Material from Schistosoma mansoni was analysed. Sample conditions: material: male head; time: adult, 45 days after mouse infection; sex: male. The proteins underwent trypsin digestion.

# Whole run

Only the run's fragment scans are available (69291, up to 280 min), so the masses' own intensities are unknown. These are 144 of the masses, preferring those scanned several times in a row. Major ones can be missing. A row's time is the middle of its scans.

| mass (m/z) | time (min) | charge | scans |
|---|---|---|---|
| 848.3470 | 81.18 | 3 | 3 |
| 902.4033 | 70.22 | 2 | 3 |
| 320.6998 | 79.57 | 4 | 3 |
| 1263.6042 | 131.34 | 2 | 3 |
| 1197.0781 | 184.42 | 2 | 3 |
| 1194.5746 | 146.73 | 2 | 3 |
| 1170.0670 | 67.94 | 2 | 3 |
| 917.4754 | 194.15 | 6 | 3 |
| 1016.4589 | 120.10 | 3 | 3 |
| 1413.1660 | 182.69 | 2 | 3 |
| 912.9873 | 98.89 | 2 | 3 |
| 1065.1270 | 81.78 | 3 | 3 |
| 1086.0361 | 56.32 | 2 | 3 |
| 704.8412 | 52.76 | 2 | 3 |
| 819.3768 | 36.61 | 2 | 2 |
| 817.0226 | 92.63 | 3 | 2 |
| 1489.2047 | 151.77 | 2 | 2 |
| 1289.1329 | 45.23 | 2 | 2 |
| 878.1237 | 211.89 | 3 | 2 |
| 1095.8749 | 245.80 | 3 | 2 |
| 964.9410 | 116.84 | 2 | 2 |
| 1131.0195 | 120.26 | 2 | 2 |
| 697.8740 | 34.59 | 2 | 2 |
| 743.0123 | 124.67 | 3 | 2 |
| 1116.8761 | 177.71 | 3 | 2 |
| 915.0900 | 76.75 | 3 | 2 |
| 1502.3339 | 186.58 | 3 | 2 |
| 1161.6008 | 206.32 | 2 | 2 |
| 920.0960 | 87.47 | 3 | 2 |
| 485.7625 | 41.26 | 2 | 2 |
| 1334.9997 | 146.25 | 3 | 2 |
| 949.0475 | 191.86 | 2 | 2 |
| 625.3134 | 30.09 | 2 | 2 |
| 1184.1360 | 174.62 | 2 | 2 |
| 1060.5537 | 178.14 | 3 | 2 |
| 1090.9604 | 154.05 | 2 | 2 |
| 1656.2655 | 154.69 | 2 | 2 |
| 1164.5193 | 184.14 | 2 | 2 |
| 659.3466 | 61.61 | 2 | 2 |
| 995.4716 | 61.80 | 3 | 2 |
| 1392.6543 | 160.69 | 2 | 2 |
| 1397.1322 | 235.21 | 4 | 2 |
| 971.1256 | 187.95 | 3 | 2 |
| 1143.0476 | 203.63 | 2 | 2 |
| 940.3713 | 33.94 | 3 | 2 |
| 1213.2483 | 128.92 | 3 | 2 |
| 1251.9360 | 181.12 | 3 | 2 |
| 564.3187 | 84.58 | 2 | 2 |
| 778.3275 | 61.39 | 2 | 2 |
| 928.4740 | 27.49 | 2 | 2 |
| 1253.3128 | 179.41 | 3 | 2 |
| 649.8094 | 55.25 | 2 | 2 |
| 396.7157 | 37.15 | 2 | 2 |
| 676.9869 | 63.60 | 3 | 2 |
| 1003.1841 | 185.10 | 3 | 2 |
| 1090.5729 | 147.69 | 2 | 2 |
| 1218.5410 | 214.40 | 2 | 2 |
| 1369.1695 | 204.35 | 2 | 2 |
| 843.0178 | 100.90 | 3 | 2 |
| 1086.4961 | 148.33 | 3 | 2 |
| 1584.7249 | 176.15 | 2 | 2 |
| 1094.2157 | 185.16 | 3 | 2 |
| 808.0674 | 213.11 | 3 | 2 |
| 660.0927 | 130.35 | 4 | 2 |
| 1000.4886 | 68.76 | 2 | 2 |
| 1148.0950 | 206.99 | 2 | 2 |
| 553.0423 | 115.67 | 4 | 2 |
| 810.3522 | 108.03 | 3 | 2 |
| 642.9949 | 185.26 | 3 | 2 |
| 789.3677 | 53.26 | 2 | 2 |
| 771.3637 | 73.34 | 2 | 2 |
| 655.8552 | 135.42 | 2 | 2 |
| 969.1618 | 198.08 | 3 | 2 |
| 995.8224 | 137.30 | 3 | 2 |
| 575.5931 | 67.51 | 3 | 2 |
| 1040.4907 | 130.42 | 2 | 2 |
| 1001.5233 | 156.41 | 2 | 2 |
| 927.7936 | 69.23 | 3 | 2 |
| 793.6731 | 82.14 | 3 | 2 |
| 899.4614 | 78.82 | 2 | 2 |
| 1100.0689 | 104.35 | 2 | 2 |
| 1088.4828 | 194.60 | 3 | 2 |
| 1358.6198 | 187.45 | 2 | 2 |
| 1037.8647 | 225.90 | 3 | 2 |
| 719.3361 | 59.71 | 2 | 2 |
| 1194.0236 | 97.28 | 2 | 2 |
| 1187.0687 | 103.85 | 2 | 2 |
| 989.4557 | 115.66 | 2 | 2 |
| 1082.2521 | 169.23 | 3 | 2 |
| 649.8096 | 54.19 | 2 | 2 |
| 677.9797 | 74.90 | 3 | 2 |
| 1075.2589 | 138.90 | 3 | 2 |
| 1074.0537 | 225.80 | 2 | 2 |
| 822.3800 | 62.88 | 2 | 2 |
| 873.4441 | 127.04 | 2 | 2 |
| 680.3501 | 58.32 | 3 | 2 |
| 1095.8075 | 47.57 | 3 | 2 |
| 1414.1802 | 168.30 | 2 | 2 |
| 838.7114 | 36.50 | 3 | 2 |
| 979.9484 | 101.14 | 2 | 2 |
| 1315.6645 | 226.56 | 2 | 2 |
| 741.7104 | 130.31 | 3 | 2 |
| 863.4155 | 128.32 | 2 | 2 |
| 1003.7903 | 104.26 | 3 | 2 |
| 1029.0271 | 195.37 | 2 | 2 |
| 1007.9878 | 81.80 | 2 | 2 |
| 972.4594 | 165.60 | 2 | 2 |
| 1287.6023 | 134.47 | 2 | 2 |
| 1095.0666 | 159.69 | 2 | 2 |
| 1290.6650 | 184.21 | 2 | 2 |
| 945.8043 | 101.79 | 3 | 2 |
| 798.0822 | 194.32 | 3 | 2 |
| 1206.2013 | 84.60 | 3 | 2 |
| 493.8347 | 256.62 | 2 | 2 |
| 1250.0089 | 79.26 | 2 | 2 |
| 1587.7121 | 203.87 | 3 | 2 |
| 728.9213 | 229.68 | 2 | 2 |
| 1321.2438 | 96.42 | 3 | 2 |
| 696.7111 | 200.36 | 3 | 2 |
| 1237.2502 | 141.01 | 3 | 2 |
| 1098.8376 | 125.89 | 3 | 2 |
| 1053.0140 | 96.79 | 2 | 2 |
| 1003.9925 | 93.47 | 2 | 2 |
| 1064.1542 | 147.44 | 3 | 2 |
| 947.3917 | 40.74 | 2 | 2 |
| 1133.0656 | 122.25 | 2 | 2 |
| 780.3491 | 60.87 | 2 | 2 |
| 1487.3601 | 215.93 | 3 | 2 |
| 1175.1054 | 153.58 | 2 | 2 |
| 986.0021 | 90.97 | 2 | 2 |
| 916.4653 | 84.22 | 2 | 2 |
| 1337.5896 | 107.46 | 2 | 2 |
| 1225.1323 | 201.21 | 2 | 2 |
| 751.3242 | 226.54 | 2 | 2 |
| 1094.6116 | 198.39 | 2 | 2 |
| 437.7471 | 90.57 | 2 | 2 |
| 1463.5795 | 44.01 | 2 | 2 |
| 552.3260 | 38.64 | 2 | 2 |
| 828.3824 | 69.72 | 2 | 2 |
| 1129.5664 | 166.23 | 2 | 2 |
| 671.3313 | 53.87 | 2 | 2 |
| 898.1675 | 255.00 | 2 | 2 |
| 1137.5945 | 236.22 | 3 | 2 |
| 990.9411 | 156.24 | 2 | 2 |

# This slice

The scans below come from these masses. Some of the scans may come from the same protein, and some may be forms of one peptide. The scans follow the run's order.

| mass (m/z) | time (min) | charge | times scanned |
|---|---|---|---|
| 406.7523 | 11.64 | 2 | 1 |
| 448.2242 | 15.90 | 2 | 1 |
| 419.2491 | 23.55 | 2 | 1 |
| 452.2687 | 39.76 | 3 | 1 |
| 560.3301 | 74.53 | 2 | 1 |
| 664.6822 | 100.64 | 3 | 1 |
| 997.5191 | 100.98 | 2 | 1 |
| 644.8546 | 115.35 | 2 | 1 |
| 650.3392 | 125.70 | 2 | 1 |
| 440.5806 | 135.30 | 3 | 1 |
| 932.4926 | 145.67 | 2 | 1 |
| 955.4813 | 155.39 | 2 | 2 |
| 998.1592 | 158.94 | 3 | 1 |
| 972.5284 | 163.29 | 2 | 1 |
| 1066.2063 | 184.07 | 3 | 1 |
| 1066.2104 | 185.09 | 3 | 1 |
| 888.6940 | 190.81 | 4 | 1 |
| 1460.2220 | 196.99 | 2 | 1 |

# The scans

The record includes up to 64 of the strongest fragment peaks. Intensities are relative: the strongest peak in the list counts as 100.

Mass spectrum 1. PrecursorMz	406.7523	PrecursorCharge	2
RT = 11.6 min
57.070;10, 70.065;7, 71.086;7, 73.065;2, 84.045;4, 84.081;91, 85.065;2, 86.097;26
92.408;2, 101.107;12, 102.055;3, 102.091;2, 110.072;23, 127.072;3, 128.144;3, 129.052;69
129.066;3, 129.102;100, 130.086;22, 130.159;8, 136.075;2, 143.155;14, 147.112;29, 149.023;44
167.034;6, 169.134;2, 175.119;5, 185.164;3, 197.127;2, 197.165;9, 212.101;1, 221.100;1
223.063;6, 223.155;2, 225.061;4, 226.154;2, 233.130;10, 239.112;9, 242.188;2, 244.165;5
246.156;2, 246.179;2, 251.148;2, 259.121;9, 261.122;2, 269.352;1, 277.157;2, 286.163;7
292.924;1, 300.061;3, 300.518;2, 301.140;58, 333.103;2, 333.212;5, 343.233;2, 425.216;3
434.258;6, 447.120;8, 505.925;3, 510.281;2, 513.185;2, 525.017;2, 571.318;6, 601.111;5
Best match: KIHTSVK [near certain]
Protein: dihydropyrimidinase (A0A3Q0KI64)
Annotated peaks: 84.081: imm K-NH3 | 86.097: imm L/I | 101.107: a1 | 110.072: imm H | 129.102: y1-H2O | 130.086: y1-NH3 | 147.112: y1 | 242.188: b2 | 246.179: y2 | 277.157: y5-H2O²⁺ | 286.163: y5²⁺ | 333.212: y3 | 425.216: internal HTSV | 434.258: y4 | 571.318: y5

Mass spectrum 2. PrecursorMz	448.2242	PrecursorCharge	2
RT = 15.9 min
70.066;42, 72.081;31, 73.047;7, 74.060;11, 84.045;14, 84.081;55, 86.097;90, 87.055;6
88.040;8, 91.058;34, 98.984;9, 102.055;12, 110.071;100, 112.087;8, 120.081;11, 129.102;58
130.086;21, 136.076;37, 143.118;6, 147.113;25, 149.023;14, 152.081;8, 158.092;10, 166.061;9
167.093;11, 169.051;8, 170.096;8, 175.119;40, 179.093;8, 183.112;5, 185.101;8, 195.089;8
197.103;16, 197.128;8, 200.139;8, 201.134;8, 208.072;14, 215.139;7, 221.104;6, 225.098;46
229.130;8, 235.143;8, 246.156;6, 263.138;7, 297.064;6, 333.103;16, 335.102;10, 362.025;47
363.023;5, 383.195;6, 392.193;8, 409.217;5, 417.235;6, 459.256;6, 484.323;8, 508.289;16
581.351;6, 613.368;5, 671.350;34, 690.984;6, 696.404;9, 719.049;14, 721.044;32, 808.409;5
Best match: SHYVYAR [near certain]
Protein: dihydropyrimidinase (A0A3Q0KI64)
Annotated peaks: 72.081: imm V | 110.071: imm H | 112.087: imm R-NH3 | 136.076: imm Y | 158.092: y1-NH3 | 175.119: y1 | 197.103: a2 | 225.098: b2 | 229.130: y2-NH3 | 246.156: y2 | 392.193: y3-NH3 | 409.217: y3 | 508.289: y4 | 671.350: y5 | 808.409: y6

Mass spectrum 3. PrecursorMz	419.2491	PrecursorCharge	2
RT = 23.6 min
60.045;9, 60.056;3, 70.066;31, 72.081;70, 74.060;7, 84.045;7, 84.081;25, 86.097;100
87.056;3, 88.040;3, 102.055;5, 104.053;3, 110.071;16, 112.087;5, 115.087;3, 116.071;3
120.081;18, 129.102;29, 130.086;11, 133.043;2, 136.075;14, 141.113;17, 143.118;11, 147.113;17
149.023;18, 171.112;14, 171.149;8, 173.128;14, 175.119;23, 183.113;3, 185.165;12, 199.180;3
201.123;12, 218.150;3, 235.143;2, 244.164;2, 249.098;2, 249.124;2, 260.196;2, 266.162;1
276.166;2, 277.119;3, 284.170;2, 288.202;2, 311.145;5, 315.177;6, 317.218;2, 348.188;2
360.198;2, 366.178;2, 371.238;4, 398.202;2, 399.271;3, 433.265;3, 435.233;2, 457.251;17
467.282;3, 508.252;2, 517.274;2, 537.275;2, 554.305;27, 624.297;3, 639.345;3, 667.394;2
Best match: VALPPGQR [near certain]
Protein: dihydropyrimidinase (A0A3Q0KI64)
Annotated peaks: 70.066: imm P | 72.081: imm V | 84.045: imm Q-NH3 | 86.097: imm L/I | 112.087: imm R-NH3 | 143.118: a2 | 171.112: b2 | 175.119: y1 | 360.198: y3 | 457.251: y4 | 537.275: y5-NH3 | 554.305: y5 | 667.394: y6

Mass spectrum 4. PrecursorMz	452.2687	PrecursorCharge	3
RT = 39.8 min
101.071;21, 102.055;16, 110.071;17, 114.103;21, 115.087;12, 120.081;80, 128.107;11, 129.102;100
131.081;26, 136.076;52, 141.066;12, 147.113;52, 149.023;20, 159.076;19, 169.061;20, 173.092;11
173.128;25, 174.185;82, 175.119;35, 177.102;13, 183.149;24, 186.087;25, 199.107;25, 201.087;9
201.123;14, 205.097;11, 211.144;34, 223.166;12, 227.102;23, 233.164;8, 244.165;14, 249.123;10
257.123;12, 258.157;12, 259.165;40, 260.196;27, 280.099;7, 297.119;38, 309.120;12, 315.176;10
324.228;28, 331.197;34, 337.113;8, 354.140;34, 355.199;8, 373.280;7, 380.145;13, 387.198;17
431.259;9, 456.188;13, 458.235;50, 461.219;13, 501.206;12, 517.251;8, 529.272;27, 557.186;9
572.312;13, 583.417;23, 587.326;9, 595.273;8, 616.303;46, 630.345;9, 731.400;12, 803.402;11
Best match: PEASATSKPLLLK [toss-up]; ASGGIGEPLSLLLK [long shot]
Protein: dihydropyrimidinase (A0A3Q0KI64), if the peptide is right
Annotated peaks for the first candidate: 102.055: imm E | 129.102: y1-H2O | 147.113: y1 | 199.107: a2 | 227.102: b2 | 260.196: y2 | 373.280: y3 | 583.417: y5

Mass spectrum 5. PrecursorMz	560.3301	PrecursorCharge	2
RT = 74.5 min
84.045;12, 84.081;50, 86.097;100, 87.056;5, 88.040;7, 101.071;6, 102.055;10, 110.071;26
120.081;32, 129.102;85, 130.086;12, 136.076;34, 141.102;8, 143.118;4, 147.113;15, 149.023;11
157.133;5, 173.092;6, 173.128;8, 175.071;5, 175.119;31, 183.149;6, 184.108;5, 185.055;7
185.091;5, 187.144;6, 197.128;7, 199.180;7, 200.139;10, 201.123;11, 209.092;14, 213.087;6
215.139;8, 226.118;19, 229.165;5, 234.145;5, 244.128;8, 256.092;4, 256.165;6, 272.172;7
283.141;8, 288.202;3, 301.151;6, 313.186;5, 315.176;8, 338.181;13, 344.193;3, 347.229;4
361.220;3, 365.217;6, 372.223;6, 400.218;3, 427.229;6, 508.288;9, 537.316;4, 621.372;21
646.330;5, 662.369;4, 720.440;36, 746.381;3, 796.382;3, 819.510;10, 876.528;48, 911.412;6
Best match: DKGVVLFSVR [near certain]
Protein: dihydropyrimidinase (A0A3Q0KI64)
Annotated peaks: 84.081: imm K-NH3 | 86.097: imm L/I | 88.040: a1 | 120.081: imm F | 175.119: y1 | 226.118: b2-H2O | 244.128: b2 | 256.165: internal GVV | 283.141: b3-H2O | 301.151: b3 | 344.193: y3-NH3 | 361.220: y3 | 372.223: a4 | 400.218: b4 | 508.288: y4 | 621.372: y5 | 720.440: y6 | 819.510: y7 | 876.528: y8

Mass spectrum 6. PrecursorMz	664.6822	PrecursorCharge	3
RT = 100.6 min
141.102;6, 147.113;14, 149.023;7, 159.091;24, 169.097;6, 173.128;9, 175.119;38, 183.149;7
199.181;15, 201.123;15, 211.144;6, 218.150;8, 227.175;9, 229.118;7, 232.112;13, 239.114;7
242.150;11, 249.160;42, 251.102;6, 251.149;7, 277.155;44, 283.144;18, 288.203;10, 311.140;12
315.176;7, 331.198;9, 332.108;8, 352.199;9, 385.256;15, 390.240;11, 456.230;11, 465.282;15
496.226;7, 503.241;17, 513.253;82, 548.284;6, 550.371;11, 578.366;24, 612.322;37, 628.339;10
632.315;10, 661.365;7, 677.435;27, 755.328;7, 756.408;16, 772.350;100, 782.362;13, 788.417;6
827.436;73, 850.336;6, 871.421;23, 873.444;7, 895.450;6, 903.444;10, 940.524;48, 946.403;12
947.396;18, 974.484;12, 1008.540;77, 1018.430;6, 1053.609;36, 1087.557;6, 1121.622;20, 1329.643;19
Best match: LLTHLVSEDLVC(cam)VGSGHR [near certain]
Protein: dihydropyrimidinase (A0A3Q0KI64)
Annotated peaks: 175.119: y1 | 199.181: a2 | 201.123: internal DL-CO | 227.175: b2 | 229.118: internal DL | 239.114: internal TH | 251.149: internal HL | 332.108: internal SED | 352.199: internal LTH | 456.230: y4 | 465.282: b4 | 496.226: y5-NH3 | 513.253: y5 | 550.371: a5 | 578.366: b5 | 612.322: y6 | 677.435: b6 | 755.328: y7-NH3 | 772.350: y7 | 871.421: y8 | 1008.540: b9 | 1121.622: b10

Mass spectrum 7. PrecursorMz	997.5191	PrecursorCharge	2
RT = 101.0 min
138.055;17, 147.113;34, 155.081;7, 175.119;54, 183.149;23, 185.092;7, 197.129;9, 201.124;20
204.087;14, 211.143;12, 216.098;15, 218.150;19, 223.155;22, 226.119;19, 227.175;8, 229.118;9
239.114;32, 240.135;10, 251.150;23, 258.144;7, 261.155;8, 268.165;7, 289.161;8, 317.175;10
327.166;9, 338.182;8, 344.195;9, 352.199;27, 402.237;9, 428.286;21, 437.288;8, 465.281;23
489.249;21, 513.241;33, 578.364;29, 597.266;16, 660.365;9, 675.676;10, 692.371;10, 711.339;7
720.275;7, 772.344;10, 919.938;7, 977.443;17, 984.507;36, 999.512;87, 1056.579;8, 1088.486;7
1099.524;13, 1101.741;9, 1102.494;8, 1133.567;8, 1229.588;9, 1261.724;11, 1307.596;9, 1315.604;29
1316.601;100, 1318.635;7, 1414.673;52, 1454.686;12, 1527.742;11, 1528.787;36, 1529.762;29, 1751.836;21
Best match: LLTHLVSEDLVC(cam)VGSGHR picked at isotope +2 [very likely]
Protein: dihydropyrimidinase (A0A3Q0KI64)
Annotated peaks: 175.119: y1 | 227.175: b2 | 352.199: internal LTH | 437.288: a4 | 465.281: b4 | 578.364: b5 | 772.344: y7 | 984.507: y9 | 1099.524: y10 | 1315.604: y12 | 1316.601: y12 M+1 | 1414.673: y13 | 1527.742: y14

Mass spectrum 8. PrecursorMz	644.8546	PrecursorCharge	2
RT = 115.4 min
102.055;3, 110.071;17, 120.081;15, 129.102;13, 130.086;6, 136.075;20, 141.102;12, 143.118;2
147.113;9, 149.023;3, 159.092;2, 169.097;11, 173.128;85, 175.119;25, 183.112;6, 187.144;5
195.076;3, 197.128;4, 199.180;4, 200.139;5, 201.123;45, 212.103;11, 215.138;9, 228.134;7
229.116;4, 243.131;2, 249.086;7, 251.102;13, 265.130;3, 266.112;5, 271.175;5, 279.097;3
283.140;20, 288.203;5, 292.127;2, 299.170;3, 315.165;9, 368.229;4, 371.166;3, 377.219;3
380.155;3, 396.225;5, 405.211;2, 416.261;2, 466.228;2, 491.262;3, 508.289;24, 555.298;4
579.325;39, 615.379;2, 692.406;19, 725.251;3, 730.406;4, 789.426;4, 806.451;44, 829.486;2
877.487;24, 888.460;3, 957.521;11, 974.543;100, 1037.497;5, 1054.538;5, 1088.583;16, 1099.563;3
Best match: SLNPANLAGYIR [near certain]
Protein: NDRG4 protein (S33 family) (A0A5K4EMY6)
Annotated peaks: 136.075: imm Y | 141.102: internal PA-CO | 169.097: internal PA | 173.128: a2 | 175.119: y1 | 183.112: b2-H2O | 200.139: internal LN-CO | 201.123: b2 | 212.103: internal NP | 228.134: internal LN | 271.175: y2-NH3 | 283.140: internal NPA | 288.203: y2 | 292.127: internal AGY | 299.170: internal ANL | 315.165: b3 | 396.225: internal LNPA | 405.211: internal LAGY | 466.228: b5-NH3 | 491.262: y4-NH3 | 508.289: y4 | 579.325: y5 | 692.406: y6 | 789.426: y7-NH3 | 806.451: y7 | 877.487: y8 | 957.521: y9-NH3 | 974.543: y9 | 1088.583: y10

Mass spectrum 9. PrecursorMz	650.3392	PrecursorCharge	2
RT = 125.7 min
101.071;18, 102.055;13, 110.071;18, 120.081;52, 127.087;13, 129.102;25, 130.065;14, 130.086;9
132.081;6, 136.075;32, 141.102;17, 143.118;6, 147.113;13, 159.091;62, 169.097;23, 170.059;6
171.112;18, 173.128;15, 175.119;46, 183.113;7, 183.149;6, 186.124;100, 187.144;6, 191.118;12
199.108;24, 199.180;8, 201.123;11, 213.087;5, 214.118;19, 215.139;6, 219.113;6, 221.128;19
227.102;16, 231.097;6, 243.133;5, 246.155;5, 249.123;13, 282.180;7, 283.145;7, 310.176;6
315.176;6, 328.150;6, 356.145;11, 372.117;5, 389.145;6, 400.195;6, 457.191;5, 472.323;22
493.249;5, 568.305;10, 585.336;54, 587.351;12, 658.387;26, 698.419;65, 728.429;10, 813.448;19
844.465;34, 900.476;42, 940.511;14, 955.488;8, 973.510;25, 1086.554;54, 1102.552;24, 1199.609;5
Best match: NVWSDLPALER [near certain]
Protein: NDRG4 protein (S33 family) (A0A5K4EMY6)
Annotated peaks: 102.055: imm E | 141.102: internal PA-CO | 159.091: imm W | 169.097: internal PA | 175.119: y1 | 186.124: a2 | 214.118: b2 | 215.139: internal LE-CO | 243.133: internal LE | 282.180: internal LPA | 389.145: internal WSD | 400.195: b3 | 568.305: y5-NH3 | 585.336: y5 | 698.419: y6 | 813.448: y7 | 900.476: y8 | 1086.554: y9

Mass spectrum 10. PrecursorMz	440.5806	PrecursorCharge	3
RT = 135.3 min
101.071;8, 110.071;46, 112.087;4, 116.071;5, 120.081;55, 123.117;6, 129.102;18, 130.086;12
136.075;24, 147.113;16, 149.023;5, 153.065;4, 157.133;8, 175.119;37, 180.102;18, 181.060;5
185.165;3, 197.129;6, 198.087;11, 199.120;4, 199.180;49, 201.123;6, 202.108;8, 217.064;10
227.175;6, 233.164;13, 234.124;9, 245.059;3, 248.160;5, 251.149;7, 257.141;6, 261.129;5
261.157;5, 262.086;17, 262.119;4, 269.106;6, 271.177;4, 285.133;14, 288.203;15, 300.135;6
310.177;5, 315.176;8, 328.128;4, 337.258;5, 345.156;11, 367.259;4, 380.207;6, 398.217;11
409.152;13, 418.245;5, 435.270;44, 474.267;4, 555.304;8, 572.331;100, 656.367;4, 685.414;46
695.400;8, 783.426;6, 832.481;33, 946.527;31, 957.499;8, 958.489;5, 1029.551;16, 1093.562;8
Best match: LIM(ox)NFLHFLR [near certain]
Protein: NDRG4 protein (S33 family) (A0A5K4EMY6)
Annotated peaks: 110.071: imm H | 112.087: imm R-NH3 | 120.081: imm F | 175.119: y1 | 199.180: a2 | 227.175: b2 | 233.164: internal FL-CO | 234.124: internal NF-CO | 251.149: internal LH | 257.141: internal HF-CO | 261.157: internal FL | 262.086: internal M(ox)N | 262.119: internal NF | 271.177: y2-NH3 | 285.133: internal HF | 288.203: y2 | 398.217: internal FLH | 409.152: internal M(ox)NF | 418.245: y3-NH3 | 435.270: y3 | 555.304: y4-NH3 | 572.331: y4 | 685.414: y5 | 832.481: y6 | 946.527: y7 | 1093.562: y8

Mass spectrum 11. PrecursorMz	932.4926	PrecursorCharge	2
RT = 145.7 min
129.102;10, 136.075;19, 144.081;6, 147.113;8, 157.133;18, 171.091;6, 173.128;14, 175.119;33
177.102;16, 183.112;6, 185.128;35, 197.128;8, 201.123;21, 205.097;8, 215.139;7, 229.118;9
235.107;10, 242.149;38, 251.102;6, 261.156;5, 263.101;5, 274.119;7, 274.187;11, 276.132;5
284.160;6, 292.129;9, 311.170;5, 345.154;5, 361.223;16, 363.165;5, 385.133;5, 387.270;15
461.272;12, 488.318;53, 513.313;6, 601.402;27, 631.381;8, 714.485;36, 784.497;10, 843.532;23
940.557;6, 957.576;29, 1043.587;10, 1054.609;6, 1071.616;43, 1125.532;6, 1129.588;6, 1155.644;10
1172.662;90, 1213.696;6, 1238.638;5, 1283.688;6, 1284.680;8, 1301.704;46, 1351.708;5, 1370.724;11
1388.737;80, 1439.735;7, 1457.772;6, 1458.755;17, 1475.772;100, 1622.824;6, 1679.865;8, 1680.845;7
Best match: LAGFSSETNNELITLVR [near certain]
Protein: dihydropyrimidinase (A0A3Q0KI64)
Annotated peaks: 157.133: a2 | 175.119: y1 | 177.102: internal GF-CO | 185.128: b2 | 197.128: internal IT-H2O | 205.097: internal GF | 215.139: internal IT | 235.107: internal FS | 242.149: b3 | 274.119: internal GFS-H2O | 274.187: y2 | 276.132: internal AGF | 292.129: internal GFS | 363.165: internal AGFS | 387.270: y3 | 488.318: y4 | 601.402: y5 | 714.485: y6 | 843.532: y7 | 957.576: y8 | 1071.616: y9 | 1155.644: y10-NH3 | 1172.662: y10 | 1283.688: y11-H2O | 1284.680: y11-NH3 | 1301.704: y11 | 1370.724: y12-H2O | 1388.737: y12 | 1475.772: y13 | 1622.824: y14 | 1679.865: y15

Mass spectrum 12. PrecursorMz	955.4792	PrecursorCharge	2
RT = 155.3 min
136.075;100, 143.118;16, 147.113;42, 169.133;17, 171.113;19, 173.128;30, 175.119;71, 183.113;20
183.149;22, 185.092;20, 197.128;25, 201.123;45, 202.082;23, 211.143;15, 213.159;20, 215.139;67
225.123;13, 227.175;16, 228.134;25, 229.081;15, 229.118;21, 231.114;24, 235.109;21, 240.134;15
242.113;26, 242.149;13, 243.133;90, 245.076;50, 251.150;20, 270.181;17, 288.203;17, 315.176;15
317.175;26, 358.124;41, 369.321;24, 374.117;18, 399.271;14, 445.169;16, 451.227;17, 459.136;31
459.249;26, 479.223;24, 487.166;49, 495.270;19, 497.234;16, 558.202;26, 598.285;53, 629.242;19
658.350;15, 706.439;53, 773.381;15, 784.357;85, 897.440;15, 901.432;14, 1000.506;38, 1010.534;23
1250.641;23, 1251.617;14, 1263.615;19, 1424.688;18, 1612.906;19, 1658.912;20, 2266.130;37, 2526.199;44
Best match: IEVGSDADILIWSNSYK [very likely]
Protein: dihydropyrimidinase (A0A3Q0KI64)
Annotated peaks: 136.075: imm Y | 147.113: y1 | 215.139: a2 | 225.123: b2-H2O | 243.133: b2 | 598.285: y5 | 784.357: y6 | 897.440: y7 | 1010.534: y8 | 1424.688: y12

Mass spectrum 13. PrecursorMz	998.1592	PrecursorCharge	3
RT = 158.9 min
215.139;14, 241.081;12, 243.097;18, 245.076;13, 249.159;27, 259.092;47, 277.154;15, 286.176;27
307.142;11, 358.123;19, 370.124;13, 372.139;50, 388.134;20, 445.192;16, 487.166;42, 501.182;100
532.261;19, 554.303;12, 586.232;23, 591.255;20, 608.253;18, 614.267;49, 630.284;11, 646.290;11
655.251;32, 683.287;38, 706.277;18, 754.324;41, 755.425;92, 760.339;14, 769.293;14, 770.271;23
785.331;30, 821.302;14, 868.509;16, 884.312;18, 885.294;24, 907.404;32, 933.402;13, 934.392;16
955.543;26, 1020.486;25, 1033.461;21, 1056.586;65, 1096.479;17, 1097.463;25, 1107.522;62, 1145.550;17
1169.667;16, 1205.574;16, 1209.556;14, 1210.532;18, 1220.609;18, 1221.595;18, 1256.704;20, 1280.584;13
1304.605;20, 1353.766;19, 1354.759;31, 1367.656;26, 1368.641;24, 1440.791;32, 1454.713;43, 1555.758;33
Best match: TAIITYHDIGTNHTSFLSLFNNPEMR [very likely]
Protein: NDRG4 protein (S33 family) (A0A5K4EMY6)
Annotated peaks: 286.176: b3 | 532.261: y4 | 646.290: y5 | 760.339: y6 | 907.404: y7 | 1020.486: y8 | 1107.522: y9 | 1220.609: y10 | 1367.656: y11 | 1454.713: y12 | 1555.758: y13

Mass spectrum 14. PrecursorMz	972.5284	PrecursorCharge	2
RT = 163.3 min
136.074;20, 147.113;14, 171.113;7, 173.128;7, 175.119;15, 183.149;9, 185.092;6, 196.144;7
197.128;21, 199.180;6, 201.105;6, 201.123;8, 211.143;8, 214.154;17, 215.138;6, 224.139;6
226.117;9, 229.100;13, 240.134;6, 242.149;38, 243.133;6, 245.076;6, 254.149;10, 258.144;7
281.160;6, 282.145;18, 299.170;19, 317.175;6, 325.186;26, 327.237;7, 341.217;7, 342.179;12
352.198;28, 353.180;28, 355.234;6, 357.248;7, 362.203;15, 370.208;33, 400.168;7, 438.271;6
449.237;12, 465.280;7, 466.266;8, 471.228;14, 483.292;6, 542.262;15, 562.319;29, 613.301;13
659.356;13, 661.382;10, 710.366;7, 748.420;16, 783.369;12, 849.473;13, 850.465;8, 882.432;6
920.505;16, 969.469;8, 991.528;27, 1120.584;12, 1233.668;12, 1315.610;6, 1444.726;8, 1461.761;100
Best match: QLGALPMLEAATSVSLSQK [near certain]
Protein: dihydropyrimidinase (A0A3Q0KI64)
Annotated peaks: 147.113: y1 | 171.113: internal LG | 173.128: internal SL-CO | 183.149: internal LP-CO | 201.105: internal PM-CO | 201.123: internal SL | 211.143: internal LP | 214.154: a2 | 215.138: internal LE-CO | 224.139: b2-H2O | 229.100: internal PM | 242.149: b2 | 243.133: internal LE | 258.144: y2-NH3 | 281.160: b3-H2O | 282.145: b3-NH3 | 299.170: b3 | 352.198: b4-H2O | 353.180: b4-NH3 | 355.234: internal LGAL | 362.203: y3 | 370.208: b4 | 465.280: b5-H2O | 466.266: b5-NH3 | 471.228: internal PMLE | 483.292: b5 | 542.262: internal PMLEA | 562.319: y5 | 613.301: internal PMLEAA | 661.382: y6 | 748.420: y7 | 849.473: y8 | 920.505: y9 | 1120.584: y11 | 1233.668: y12 | 1444.726: y14-NH3 | 1461.761: y14

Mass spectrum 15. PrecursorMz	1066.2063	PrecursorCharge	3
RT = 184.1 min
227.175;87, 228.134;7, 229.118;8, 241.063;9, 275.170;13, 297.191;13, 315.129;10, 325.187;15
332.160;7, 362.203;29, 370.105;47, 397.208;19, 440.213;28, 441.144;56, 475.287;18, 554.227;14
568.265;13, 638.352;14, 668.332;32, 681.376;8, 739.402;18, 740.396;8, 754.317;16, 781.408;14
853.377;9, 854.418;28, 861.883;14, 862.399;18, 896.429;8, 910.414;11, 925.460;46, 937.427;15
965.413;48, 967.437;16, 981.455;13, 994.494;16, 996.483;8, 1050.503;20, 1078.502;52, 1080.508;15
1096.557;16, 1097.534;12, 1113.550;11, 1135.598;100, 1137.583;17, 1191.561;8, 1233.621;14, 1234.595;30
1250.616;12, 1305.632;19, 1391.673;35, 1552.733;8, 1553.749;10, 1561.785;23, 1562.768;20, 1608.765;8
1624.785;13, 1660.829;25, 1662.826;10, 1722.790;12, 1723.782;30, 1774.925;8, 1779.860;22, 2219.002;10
Best match: LLLPGGIDLDC(cam)HIGVATSNDPIADTYLSAGK [very likely]
Protein: dihydropyrimidinase (A0A3Q0KI64)
Annotated peaks: 227.175: b2 | 228.134: internal GGI | 275.170: y3 | 325.187: internal LPGG | 362.203: y4 | 397.208: internal DPIA | 440.213: internal NDPI | 475.287: y5 | 638.352: y6 | 739.402: y7 | 854.418: y8 | 925.460: y9 | 1135.598: y11 | 1250.616: y12 | 1552.733: y15 | 1553.749: y15 M+1 | 1779.860: y18

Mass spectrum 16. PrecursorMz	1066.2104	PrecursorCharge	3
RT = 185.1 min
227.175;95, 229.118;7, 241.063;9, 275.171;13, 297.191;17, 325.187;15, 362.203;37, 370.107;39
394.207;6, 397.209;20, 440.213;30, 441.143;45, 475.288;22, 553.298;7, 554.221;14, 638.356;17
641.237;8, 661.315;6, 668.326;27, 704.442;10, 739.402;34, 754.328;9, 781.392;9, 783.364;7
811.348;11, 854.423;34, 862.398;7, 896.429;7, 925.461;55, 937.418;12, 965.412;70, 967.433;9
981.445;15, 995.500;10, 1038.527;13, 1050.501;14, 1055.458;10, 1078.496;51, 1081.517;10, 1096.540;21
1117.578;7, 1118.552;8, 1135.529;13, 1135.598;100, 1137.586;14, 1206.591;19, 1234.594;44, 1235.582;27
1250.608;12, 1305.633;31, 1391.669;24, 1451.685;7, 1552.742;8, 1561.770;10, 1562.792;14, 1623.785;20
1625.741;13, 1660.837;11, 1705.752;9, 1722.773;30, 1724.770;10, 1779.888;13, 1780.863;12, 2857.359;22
The same precursor as scan 15. Shared peaks include scan 15's y5, y6, y7, y8, y9, y11, y15 and y18.
Best match: LLLPGGIDLDC(cam)HIGVATSNDPIADTYLSAGK [near certain]
Protein: dihydropyrimidinase (A0A3Q0KI64)
Annotated peaks: 227.175: b2 | 275.171: y3 | 325.187: internal LPGG | 362.203: y4 | 397.209: internal DPIA | 440.213: internal NDPI | 475.288: y5 | 553.298: internal PGGIDL | 638.356: y6 | 661.315: internal PIADTY | 739.402: y7 | 854.423: y8 | 925.461: y9 | 1117.578: y11-H2O | 1135.598: y11 | 1451.685: y14 | 1552.742: y15 | 1623.785: y16 | 1779.888: y18 | 2857.359: y28

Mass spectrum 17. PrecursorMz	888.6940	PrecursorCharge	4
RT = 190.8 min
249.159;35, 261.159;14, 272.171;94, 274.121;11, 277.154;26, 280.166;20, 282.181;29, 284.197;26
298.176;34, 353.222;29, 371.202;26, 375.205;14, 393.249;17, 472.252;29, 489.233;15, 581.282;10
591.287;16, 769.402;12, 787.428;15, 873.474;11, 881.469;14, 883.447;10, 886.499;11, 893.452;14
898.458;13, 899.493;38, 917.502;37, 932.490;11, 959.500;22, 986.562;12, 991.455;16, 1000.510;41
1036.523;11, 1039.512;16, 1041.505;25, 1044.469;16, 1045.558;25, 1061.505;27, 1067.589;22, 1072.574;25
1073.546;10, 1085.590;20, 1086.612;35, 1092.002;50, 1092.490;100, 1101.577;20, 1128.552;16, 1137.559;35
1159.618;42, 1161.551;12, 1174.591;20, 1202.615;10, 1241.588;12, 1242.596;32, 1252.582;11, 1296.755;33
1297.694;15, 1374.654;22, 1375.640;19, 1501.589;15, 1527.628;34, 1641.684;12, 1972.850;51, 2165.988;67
Best match: GILFGQTSIPAIAVPLSLMNC(cam)DDHSNDVLTHSK picked at isotope +1 [likely]
Protein: dihydropyrimidinase (A0A3Q0KI64), if the peptide is right
Annotated peaks: 280.166: internal SIP-H2O | 282.181: internal IPA | 284.197: b3 | 298.176: internal SIP | 371.202: y3 | 472.252: y4 | 899.493: b9-H2O | 917.502: b9 | 1000.510: y9 | 1067.589: b11-H2O | 1085.590: b11 | 1092.002: y19²⁺ | 1137.559: y10 | 1252.582: y11 | 1527.628: y13 | 1641.684: y14 | 1972.850: y17 | 2165.988: y19-NH3

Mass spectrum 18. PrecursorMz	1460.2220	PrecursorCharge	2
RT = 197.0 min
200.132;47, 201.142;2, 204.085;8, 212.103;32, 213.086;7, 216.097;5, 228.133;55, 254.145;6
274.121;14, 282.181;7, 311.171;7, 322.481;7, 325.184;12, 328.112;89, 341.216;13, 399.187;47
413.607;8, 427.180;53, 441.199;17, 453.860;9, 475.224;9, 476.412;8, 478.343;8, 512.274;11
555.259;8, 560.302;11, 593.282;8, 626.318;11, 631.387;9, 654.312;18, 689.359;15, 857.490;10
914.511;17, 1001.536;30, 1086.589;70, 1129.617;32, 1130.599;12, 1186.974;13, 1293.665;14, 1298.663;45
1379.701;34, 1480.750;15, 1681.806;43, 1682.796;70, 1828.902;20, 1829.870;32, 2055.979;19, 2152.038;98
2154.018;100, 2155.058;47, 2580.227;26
Best match: NILPDDVPNLFSNTSYQSGPEMVILR [very likely]
Protein: dihydropyrimidinase (A0A3Q0KI64)
Annotated peaks: 228.133: b2 | 311.171: internal VPN | 325.184: internal PNL | 328.112: internal PDD | 341.216: b3 | 427.180: internal PDDV | 441.199: internal LPDD | 631.387: y5 | 857.490: y7 | 914.511: y8 | 1001.536: y9 | 1129.617: y10 | 1379.701: y12 | 1480.750: y13 | 1681.806: y15 | 1682.796: y15 M+1 | 1828.902: y16 | 2055.979: y18

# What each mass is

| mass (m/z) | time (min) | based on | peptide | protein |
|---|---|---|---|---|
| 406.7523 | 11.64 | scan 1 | KIHTSVK | dihydropyrimidinase (A0A3Q0KI64) |
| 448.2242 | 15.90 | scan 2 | SHYVYAR | dihydropyrimidinase (A0A3Q0KI64) |
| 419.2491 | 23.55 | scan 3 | VALPPGQR | dihydropyrimidinase (A0A3Q0KI64) |
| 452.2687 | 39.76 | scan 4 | PEASATSKPLLLK (uncertain) | dihydropyrimidinase (A0A3Q0KI64), if the peptide is right |
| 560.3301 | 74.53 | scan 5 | DKGVVLFSVR | dihydropyrimidinase (A0A3Q0KI64) |
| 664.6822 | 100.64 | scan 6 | LLTHLVSEDLVC(cam)VGSGHR | dihydropyrimidinase (A0A3Q0KI64) |
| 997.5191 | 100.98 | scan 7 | LLTHLVSEDLVC(cam)VGSGHR picked at isotope +2 | dihydropyrimidinase (A0A3Q0KI64) |
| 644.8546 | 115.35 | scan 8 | SLNPANLAGYIR | NDRG4 protein (S33 family) (A0A5K4EMY6) |
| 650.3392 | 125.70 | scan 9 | NVWSDLPALER | NDRG4 protein (S33 family) (A0A5K4EMY6) |
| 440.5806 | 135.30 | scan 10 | LIM(ox)NFLHFLR | NDRG4 protein (S33 family) (A0A5K4EMY6) |
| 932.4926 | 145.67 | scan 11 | LAGFSSETNNELITLVR | dihydropyrimidinase (A0A3Q0KI64) |
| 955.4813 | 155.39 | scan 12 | IEVGSDADILIWSNSYK | dihydropyrimidinase (A0A3Q0KI64) |
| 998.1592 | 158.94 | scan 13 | TAIITYHDIGTNHTSFLSLFNNPEMR | NDRG4 protein (S33 family) (A0A5K4EMY6) |
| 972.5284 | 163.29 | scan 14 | QLGALPMLEAATSVSLSQK | dihydropyrimidinase (A0A3Q0KI64) |
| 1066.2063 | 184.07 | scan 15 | LLLPGGIDLDC(cam)HIGVATSNDPIADTYLSAGK | dihydropyrimidinase (A0A3Q0KI64) |
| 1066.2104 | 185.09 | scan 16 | LLLPGGIDLDC(cam)HIGVATSNDPIADTYLSAGK | dihydropyrimidinase (A0A3Q0KI64) |
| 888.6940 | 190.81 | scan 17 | GILFGQTSIPAIAVPLSLMNC(cam)DDHSNDVLTHSK picked at isotope +1 (uncertain) | dihydropyrimidinase (A0A3Q0KI64), if the peptide is right |
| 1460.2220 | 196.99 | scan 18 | NILPDDVPNLFSNTSYQSGPEMVILR | dihydropyrimidinase (A0A3Q0KI64) |

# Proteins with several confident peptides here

- Scans 1, 2, 3, 5, 6, 7, 11, 12, 14, 15, 16 and 18: 10 peptides of dihydropyrimidinase (A0A3Q0KI64). These scans cover residues 58-88, 135-161, 191-209, 334-351, 419-435, 441-466, 493-499 and 551-565 of its 581 residues. Scans 4 and 17 may belong here too.
- Scans 8, 9, 10 and 13: 4 peptides of NDRG4 protein (S33 family) (A0A5K4EMY6). These scans cover residues 65-90, 231-241, 277-288 and 372-381 of its 424 residues.